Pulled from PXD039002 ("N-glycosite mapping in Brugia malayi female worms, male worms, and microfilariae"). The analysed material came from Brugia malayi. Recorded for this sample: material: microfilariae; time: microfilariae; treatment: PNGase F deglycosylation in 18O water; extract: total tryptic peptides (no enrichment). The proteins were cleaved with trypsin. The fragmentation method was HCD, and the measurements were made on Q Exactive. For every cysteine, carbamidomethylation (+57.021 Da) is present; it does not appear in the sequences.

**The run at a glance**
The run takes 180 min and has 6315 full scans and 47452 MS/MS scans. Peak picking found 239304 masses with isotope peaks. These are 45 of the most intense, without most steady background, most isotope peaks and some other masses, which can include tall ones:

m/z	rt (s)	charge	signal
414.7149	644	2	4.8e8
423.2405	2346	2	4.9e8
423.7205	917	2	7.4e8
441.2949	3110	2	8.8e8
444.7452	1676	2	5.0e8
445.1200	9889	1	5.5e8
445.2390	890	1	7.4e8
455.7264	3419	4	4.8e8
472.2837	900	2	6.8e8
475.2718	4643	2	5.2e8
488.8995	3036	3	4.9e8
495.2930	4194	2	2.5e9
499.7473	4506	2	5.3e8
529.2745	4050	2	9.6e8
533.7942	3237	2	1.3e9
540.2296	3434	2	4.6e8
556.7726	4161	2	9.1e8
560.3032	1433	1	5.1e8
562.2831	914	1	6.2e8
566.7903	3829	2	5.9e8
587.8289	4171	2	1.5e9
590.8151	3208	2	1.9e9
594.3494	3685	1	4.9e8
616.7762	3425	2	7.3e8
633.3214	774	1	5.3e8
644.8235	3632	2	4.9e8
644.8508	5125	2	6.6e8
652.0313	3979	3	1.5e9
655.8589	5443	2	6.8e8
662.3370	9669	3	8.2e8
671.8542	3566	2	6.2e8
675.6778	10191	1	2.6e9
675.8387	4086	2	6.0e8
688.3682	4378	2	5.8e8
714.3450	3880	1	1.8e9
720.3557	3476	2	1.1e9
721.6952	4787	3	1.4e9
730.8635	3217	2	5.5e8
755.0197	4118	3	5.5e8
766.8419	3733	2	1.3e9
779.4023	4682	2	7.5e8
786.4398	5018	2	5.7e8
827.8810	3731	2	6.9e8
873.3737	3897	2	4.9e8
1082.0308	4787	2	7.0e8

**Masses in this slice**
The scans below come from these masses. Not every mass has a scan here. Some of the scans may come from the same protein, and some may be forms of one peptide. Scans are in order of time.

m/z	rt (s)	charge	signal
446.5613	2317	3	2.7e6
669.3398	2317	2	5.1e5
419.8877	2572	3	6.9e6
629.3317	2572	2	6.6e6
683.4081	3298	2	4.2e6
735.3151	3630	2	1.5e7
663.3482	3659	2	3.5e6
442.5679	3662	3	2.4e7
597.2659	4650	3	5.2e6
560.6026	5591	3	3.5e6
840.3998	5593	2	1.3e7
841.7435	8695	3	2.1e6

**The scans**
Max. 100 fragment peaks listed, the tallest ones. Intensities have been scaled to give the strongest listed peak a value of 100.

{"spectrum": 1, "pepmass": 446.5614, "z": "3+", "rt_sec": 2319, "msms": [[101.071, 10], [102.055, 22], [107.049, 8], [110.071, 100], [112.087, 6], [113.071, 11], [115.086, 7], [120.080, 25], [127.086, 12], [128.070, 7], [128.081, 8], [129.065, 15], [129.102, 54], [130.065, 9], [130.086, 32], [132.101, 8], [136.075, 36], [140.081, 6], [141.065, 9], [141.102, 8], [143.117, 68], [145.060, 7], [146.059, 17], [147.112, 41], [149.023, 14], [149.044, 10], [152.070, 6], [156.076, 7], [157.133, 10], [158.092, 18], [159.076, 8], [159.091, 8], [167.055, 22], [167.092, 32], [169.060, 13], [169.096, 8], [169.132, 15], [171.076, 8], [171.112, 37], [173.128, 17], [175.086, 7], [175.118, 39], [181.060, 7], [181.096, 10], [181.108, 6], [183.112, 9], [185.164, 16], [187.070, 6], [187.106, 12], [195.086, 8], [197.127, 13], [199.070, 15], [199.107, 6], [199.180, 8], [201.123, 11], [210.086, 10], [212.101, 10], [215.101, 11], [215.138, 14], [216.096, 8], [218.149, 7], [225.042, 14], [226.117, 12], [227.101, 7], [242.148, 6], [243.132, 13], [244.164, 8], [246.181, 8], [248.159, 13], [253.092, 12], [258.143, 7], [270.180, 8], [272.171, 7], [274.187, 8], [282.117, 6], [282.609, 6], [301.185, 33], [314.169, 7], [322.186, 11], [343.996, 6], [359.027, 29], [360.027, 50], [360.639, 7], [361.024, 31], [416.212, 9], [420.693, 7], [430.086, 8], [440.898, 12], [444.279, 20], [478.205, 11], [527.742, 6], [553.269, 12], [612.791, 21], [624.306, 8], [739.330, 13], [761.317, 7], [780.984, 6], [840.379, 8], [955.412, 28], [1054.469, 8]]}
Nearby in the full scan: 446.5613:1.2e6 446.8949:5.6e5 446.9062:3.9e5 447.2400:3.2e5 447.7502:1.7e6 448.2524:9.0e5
Proposed sequence: IGLVDTDAHDGPK
Reliability: high, 99%
Peak annotations:
110.071 → imm(H)
143.117 → a2+
129.102 → y1-H2O+
147.112 → y1+
171.112 → b2+
301.185 → y3+
130.086 → y1-NH3+
955.412 → y9+
612.791 → y12++
739.330 → y7+
553.269 → y5+
478.205 → y9++
416.212 → y4+
270.180 → internal GLV
244.164 → y2+
840.379 → y8+
624.306 → y6+
1054.469 → y10+
420.693 → y8++
527.742 → y10++

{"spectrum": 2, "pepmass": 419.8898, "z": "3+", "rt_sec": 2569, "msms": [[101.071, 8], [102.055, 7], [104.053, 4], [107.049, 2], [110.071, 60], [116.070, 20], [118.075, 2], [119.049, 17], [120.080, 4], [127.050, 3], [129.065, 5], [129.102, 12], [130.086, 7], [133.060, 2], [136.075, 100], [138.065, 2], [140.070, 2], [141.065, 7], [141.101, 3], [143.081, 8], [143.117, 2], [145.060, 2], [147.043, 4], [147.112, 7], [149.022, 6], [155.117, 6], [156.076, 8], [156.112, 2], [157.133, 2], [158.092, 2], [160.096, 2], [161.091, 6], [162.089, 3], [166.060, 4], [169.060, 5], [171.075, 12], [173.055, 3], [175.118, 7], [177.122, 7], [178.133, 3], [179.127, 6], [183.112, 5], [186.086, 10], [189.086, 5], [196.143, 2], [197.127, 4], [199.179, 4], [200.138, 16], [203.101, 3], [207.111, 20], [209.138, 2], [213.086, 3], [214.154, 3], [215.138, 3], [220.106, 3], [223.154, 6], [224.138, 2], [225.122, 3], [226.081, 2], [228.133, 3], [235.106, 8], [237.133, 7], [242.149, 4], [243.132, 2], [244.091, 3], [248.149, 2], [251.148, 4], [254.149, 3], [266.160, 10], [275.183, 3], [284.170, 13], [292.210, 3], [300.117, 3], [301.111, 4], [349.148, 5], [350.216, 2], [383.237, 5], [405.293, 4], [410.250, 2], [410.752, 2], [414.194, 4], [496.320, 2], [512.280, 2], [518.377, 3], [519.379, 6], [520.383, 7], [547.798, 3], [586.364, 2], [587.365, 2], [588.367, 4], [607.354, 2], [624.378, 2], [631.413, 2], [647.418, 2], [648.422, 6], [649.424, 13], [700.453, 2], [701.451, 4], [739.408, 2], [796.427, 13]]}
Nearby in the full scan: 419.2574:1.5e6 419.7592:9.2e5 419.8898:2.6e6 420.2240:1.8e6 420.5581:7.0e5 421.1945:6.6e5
Proposed sequence: YANIGDQLVHK
Reliability: high, 99%
Peak annotations:
136.075 → imm(Y)
110.071 → imm(H)
207.111 → a2+
284.170 → y2+
796.427 → y7+
129.102 → y1-H2O+
266.160 → y2-H2O+
235.106 → b2+
101.071 → imm(Q)
130.086 → y1-NH3+
147.112 → y1+
383.237 → y3+
349.148 → b3+
301.111 → internal GDQ
414.194 → internal IGDQ
547.798 → y10++
496.320 → y4+
607.354 → y5-NH3+
350.216 → internal LVH
624.378 → y5+
512.280 → y9++
739.408 → y6+

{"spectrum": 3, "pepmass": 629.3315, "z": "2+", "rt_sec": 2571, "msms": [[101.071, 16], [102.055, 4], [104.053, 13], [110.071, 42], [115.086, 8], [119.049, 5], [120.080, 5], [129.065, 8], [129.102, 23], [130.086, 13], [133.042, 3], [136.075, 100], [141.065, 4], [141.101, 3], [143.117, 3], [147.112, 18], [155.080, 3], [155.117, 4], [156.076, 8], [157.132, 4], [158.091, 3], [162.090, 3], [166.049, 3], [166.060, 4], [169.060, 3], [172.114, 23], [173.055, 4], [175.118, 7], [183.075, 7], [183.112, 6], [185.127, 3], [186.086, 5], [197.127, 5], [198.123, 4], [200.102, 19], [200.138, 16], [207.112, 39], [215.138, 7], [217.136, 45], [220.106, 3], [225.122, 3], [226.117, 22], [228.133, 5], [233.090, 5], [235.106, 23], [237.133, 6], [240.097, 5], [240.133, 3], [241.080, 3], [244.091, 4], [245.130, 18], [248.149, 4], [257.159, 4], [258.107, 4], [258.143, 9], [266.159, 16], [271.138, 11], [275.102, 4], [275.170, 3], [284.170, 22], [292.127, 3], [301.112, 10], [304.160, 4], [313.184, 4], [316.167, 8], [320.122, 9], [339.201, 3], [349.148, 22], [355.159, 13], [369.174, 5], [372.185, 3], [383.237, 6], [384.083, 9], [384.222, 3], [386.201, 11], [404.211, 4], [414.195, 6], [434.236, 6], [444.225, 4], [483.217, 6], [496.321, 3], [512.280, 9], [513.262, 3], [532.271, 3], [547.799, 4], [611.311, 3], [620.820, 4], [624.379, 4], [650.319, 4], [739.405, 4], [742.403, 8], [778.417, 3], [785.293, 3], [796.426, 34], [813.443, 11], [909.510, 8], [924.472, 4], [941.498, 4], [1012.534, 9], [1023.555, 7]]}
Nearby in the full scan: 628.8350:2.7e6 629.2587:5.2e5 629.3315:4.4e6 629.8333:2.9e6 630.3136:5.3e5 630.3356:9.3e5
Same neutral mass as scan 2, in a different charge state and at about the same time. Shared peaks include that scan's y2+, y3+, y4+, y5+, y6+, y7+, y9++ and y10++.
Proposed sequence: YANIGDQLVHK
Reliability: high, 99%
Peak annotations:
136.075 → imm(Y)
110.071 → imm(H)
207.112 → a2+
796.426 → y7+
235.106 → b2+
129.102 → y1-H2O+
349.148 → b3+
284.170 → y2+
147.112 → y1+
266.159 → y2-H2O+
101.071 → imm(Q)
130.086 → y1-NH3+
301.112 → internal GDQ
512.280 → y9++
909.510 → y8+
1023.555 → y9+
414.195 → internal IGDQ
383.237 → y3+
547.799 → y10++
620.820 → precursor-NH3++
444.225 → b4-H2O+
739.405 → y6+
624.379 → y5+
496.321 → y4+
778.417 → y7-H2O+

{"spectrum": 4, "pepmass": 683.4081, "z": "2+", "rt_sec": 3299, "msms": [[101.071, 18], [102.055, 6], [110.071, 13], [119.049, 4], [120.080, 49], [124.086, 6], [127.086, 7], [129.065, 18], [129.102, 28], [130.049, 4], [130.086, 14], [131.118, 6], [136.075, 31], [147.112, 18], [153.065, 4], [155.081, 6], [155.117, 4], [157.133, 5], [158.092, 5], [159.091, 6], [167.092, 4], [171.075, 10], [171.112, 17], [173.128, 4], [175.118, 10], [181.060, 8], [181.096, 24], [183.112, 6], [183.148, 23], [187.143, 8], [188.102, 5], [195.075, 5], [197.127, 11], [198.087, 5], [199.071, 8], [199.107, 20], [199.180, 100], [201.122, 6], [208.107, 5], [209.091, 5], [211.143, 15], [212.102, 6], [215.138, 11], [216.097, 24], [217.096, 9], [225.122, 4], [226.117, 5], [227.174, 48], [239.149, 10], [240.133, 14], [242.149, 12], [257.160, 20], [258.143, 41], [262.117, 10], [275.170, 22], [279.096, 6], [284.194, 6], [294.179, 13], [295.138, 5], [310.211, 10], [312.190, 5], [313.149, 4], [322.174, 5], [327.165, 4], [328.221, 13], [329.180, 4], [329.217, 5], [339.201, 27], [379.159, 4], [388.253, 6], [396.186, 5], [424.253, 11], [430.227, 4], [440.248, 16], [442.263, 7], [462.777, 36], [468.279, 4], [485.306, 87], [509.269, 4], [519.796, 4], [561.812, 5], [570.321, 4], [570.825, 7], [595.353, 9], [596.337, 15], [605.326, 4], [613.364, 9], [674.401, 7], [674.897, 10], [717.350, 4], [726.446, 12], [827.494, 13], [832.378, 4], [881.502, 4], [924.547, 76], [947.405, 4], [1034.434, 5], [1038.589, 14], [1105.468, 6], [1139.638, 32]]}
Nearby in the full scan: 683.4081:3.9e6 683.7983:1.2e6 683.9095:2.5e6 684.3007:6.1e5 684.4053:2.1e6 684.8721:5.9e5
Proposed sequence: IITNPTLQPIQK
Reliability: high, 99%
Peak annotations:
199.180 → a2+
485.306 → y4+
924.547 → y8+
227.174 → b2+
258.143 → y2-NH3+
462.777 → y8++
1139.638 → y10+
129.102 → y1-H2O+
339.201 → internal LQP
181.096 → internal PT-H2O
216.097 → internal TN
183.148 → internal PI-CO
275.170 → y2+
257.160 → y2-H2O+
199.107 → internal PT
101.071 → imm(Q)
147.112 → y1+
171.112 → internal PT-CO
440.248 → internal PTLQ
211.143 → internal PI
596.337 → y5-NH3+
1038.589 → y9+
130.086 → y1-NH3+
294.179 → internal PTL-H2O
827.494 → y7+
328.221 → b3+
242.149 → internal LQ
726.446 → y6+
215.138 → internal IT
197.127 → internal IT-H2O
424.253 → b4-H2O+
674.897 → precursor-NH3++
310.211 → b3-H2O+
613.364 → y5+
187.143 → internal IT-CO
442.263 → b4+
674.401 → precursor-H2O++
388.253 → y3+
212.102 → internal NP
295.138 → internal TNP-H2O
561.812 → y10-NH3++
312.190 → internal PTL
198.087 → internal TN-H2O
188.102 → internal TN-CO
226.117 → internal QP
468.279 → y4-NH3+
570.321 → y10++
329.180 → internal ITN
313.149 → internal TNP
519.796 → y9++
881.502 → b8+

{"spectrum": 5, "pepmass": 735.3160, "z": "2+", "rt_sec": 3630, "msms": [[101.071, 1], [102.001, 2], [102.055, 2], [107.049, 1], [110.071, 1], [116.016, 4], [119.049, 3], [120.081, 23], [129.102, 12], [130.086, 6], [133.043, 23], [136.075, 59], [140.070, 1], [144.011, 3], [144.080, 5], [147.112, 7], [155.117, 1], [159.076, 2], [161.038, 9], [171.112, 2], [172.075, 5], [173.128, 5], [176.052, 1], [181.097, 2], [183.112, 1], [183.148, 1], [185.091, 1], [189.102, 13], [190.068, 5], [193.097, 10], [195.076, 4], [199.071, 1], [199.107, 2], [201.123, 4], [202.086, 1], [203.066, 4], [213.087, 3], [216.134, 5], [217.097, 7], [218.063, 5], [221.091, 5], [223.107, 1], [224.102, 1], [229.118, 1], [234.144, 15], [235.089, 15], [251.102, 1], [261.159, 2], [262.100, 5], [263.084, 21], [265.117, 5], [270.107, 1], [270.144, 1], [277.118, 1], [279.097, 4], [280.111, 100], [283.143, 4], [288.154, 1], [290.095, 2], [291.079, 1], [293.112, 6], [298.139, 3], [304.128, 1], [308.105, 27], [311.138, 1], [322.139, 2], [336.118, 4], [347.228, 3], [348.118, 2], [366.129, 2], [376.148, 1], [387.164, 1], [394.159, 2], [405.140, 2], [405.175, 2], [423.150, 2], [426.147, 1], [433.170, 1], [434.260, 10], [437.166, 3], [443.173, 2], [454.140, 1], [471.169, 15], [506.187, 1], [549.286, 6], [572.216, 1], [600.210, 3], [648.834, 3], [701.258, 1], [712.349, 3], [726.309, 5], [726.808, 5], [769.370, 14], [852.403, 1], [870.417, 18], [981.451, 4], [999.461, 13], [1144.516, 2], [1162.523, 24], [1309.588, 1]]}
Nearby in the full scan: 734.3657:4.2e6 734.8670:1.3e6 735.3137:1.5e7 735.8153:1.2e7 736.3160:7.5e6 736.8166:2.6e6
Proposed sequence: CFYETGYDSLSK
Reliability: high, 99%
Peak annotations:
280.111 → a2+
136.075 → imm(Y)
308.105 → b2+
1162.523 → y10+
120.081 → imm(F)
133.043 → a1+
870.417 → y8+
234.144 → y2+
471.169 → b3+
769.370 → y7+
999.461 → y9+
129.102 → y1-H2O+
193.097 → internal GY-CO
434.260 → y4+
147.112 → y1+
293.112 → internal YE
549.286 → y5+
130.086 → y1-NH3+
265.117 → internal YE-CO
726.808 → precursor-H2O++ isotope
216.134 → y2-H2O+
726.309 → precursor-H2O++
221.091 → internal GY
173.128 → internal SL-CO
201.123 → internal SL
279.097 → internal YD
203.066 → internal DS
981.451 → y9-H2O+
283.143 → internal FY-CO
336.118 → internal GYD
347.228 → y3+
600.210 → b4+
712.349 → y6+
437.166 → internal TGYD
159.076 → internal TG
102.055 → imm(E)
366.129 → internal YDS
423.150 → internal GYDS
322.139 → internal TGY
348.118 → internal YDS-H2O
443.173 → a3+
394.159 → internal YET
290.095 → b2-H2O+
1144.516 → y10-H2O+
251.102 → internal YD-CO
183.112 → internal SL-H2O
288.154 → internal SLS
270.144 → internal SLS-H2O
701.258 → b5+
311.138 → internal FY
376.148 → internal YET-H2O
1309.588 → y11+
852.403 → y8-H2O+
304.128 → internal TGY-H2O
572.216 → a4+

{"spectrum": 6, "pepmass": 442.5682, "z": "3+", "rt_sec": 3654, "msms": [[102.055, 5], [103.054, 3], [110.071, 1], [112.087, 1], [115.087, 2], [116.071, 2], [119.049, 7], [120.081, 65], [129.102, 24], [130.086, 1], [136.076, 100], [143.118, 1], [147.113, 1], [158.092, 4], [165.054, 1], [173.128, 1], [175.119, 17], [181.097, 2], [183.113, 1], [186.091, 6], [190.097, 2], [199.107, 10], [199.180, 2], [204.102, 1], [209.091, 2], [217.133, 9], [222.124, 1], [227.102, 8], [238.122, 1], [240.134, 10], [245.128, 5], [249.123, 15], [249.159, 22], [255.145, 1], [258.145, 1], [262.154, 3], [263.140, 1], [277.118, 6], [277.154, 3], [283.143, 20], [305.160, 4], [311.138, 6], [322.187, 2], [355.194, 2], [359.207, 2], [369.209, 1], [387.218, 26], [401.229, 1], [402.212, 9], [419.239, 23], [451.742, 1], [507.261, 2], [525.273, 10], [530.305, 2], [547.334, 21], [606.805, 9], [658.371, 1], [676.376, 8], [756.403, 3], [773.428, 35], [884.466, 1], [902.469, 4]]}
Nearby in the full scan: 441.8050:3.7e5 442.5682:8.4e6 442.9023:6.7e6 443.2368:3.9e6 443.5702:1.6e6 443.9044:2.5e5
Proposed sequence: LYFEPEKPFR
Reliability: high, 99%
Peak annotations:
136.076 → imm(Y)
120.081 → imm(F)
773.428 → y6+
387.218 → y6++
419.239 → y3+
249.159 → a2+
547.334 → y4+
283.143 → internal YF-CO
175.119 → y1+
249.123 → internal FE-CO
199.107 → internal EP-CO
240.134 → internal EK-H2O
525.273 → y8++
606.805 → y9++
402.212 → y3-NH3+
217.133 → internal PF-CO
676.376 → y5+
227.102 → internal EP
277.118 → internal FE
311.138 → internal YF
102.055 → imm(E)
245.128 → internal PF
305.160 → y2-NH3+
158.092 → y1-NH3+
902.469 → y7+
277.154 → b2+
756.403 → y6-NH3+
322.187 → y2+
355.194 → internal PEK
530.305 → y4-NH3+
209.091 → internal EP-H2O
451.742 → y7++
112.087 → imm(R-NH3)
258.145 → internal EK
658.371 → y5-H2O+
884.466 → y7-H2O+
401.229 → y3-H2O+

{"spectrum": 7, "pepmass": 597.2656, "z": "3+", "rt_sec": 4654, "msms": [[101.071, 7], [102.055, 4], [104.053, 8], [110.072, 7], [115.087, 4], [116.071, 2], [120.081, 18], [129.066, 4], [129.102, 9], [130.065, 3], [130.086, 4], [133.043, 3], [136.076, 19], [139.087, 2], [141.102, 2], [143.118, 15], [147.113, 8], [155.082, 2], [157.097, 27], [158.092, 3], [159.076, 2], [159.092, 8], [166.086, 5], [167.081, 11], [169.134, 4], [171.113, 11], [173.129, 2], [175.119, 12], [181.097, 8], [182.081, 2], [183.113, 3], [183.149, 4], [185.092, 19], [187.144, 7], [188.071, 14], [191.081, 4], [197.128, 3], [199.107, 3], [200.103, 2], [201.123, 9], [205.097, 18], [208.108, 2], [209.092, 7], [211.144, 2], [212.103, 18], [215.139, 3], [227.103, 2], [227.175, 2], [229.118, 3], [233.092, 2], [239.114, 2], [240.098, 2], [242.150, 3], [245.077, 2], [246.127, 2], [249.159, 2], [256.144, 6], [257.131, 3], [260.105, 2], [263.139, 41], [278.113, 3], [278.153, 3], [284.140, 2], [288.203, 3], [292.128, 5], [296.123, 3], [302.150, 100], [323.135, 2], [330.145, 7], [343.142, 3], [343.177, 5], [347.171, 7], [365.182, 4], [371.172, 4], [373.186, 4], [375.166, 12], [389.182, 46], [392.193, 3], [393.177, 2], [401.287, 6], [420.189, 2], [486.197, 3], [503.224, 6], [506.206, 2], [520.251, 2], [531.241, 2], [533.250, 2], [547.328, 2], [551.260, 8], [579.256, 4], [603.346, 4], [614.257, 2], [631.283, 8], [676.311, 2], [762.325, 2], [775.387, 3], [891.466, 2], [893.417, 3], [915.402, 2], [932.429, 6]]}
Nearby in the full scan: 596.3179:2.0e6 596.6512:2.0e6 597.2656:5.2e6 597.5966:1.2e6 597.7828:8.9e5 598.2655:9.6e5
Proposed sequence: none found

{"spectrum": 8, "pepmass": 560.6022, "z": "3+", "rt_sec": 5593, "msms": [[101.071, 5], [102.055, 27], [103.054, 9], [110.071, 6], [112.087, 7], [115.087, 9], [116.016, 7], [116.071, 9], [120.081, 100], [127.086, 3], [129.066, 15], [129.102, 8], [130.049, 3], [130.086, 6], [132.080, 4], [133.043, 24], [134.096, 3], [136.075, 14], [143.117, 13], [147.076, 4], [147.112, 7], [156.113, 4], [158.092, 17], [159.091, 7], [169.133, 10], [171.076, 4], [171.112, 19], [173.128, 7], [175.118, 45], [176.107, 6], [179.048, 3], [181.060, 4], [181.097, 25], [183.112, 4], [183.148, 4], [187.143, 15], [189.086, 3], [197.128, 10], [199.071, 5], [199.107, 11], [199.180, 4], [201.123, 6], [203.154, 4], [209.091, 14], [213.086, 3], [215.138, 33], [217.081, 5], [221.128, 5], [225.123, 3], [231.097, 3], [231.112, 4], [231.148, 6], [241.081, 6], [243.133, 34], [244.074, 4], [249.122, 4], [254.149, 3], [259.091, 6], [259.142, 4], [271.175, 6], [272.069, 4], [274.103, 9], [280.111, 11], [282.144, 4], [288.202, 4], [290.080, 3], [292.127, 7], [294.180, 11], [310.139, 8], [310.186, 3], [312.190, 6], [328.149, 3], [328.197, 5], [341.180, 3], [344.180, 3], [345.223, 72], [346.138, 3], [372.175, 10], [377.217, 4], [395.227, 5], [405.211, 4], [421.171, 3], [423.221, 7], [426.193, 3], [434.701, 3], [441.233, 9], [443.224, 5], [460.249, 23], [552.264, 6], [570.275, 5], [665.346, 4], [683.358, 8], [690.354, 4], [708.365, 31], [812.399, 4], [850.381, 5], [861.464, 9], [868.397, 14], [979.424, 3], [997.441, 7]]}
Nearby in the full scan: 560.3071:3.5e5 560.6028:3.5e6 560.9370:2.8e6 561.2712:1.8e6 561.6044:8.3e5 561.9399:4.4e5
Proposed sequence: LEEPTLECFTDGLR
Reliability: high, 99%
Peak annotations:
120.081 → imm(F)
345.223 → y3+
175.118 → y1+
243.133 → b2+
215.138 → a2+
708.365 → y6+
102.055 → imm(E)
181.097 → internal PT-H2O
133.043 → imm(C(cam))
460.249 → y4+
171.112 → internal GL
158.092 → y1-NH3+
868.397 → y7+
143.117 → internal GL-CO
294.180 → internal PTL-H2O
199.107 → internal PT
372.175 → b3+
441.233 → internal EPTL
274.103 → internal TDG
310.139 → internal EPT-H2O
683.358 → b6+
997.441 → y8+
112.087 → imm(R-NH3)
312.190 → internal PTL
259.091 → internal EE
552.264 → b5-H2O+
271.175 → y2-NH3+
241.081 → internal EE-H2O
570.275 → b5+
221.128 → internal FT-CO
443.224 → y4-NH3+
217.081 → internal TD
328.197 → y3-NH3+
850.381 → y7-H2O+
199.071 → internal TD-H2O
665.346 → b6-H2O+
249.122 → internal FT
231.112 → internal FT-H2O
272.069 → internal EC-H2O
288.202 → y2+
690.354 → y6-H2O+
812.399 → b7+
344.180 → a3+
328.149 → internal EPT
421.171 → internal FTDG
225.123 → b2-H2O+
979.424 → y8-H2O+
434.701 → y7++
231.097 → internal EE-CO
290.080 → internal EC
189.086 → internal TD-CO

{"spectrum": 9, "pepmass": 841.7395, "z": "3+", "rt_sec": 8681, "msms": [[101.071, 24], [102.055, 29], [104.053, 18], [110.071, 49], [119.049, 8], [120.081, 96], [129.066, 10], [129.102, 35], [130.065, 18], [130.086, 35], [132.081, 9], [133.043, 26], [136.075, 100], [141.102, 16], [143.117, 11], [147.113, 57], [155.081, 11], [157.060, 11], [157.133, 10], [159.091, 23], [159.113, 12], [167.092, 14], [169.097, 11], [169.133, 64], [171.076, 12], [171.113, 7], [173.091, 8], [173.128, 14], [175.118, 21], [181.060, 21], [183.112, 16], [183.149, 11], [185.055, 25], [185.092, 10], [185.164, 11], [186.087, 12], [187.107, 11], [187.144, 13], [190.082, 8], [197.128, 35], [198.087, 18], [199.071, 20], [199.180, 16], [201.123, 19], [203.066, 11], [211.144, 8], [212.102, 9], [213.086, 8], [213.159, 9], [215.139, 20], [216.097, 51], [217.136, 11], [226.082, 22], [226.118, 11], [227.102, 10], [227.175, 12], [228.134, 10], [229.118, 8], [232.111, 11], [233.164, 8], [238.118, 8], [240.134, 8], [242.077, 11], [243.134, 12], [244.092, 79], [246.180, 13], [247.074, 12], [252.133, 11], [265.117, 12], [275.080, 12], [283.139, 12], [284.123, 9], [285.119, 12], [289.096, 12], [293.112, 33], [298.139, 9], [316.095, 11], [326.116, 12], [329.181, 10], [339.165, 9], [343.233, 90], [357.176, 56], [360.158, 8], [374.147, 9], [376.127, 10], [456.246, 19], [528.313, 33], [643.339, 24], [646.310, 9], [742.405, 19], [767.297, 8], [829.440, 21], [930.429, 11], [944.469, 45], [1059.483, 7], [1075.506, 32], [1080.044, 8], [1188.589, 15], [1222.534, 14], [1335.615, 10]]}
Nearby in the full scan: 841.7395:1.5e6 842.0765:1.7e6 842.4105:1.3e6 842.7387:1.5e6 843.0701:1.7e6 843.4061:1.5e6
Proposed sequence: NEIVTNCVYEILMDSVDGQPVK
Reliability: high, 99%
Peak annotations:
136.075 → imm(Y)
343.233 → y3+
244.092 → b2+
147.113 → y1+
357.176 → b3+
216.097 → a2+
944.469 → y9+
129.102 → y1-H2O+
130.086 → y1-NH3+
528.313 → y5+
1075.506 → y10+
102.055 → imm(E)
133.043 → imm(C(cam))
101.071 → imm(Q)
643.339 → y6+
226.082 → b2-H2O+
829.440 → y8+
456.246 → b4+
742.405 → y7+
104.053 → imm(M)
1188.589 → y11+
1222.534 → b10+
246.180 → y2+
283.139 → internal GQP
930.429 → b8+
329.181 → a3+
1335.615 → b11+
376.127 → internal TNC
339.165 → b3-H2O+
374.147 → internal NCV
360.158 → internal LMD

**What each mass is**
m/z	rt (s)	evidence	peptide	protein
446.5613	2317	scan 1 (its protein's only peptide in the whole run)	IGLVDTDAHDGPK	bma-cyn-12 (rests on one peptide)
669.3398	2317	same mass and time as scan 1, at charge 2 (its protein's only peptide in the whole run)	IGLVDTDAHDGPK	bma-cyn-12 (rests on one peptide)
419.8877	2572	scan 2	YANIGDQLVHK	Bm5922 (A0A1I9GE56)
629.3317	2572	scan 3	YANIGDQLVHK	Bm5922 (A0A1I9GE56)
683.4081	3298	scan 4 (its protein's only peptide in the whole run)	IITNPTLQPIQK	Uncharacterized protein (A0A4E9F9S3) (rests on one peptide)
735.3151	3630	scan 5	CFYETGYDSLSK	Bm5922 (A0A1I9GE56)
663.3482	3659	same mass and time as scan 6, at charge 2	LYFEPEKPFR	Bm5922 (A0A1I9GE56)
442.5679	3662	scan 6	LYFEPEKPFR	Bm5922 (A0A1I9GE56)
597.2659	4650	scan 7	unlabelled	-
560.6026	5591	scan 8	LEEPTLECFTDGLR	Bm5922 (A0A1I9GE56)
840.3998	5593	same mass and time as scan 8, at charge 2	LEEPTLECFTDGLR	Bm5922 (A0A1I9GE56)
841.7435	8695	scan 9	NEIVTNCVYEILMDSVDGQPVK	Bm5922 (A0A1I9GE56)

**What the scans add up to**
- Scans 2, 3, 5, 6, 8 and 9: 5 peptides of Bm5922 (Bm5922, A0A1I9GE56). These scans cover residues 59-82, 158-169 and 198-230 of its 573 residues.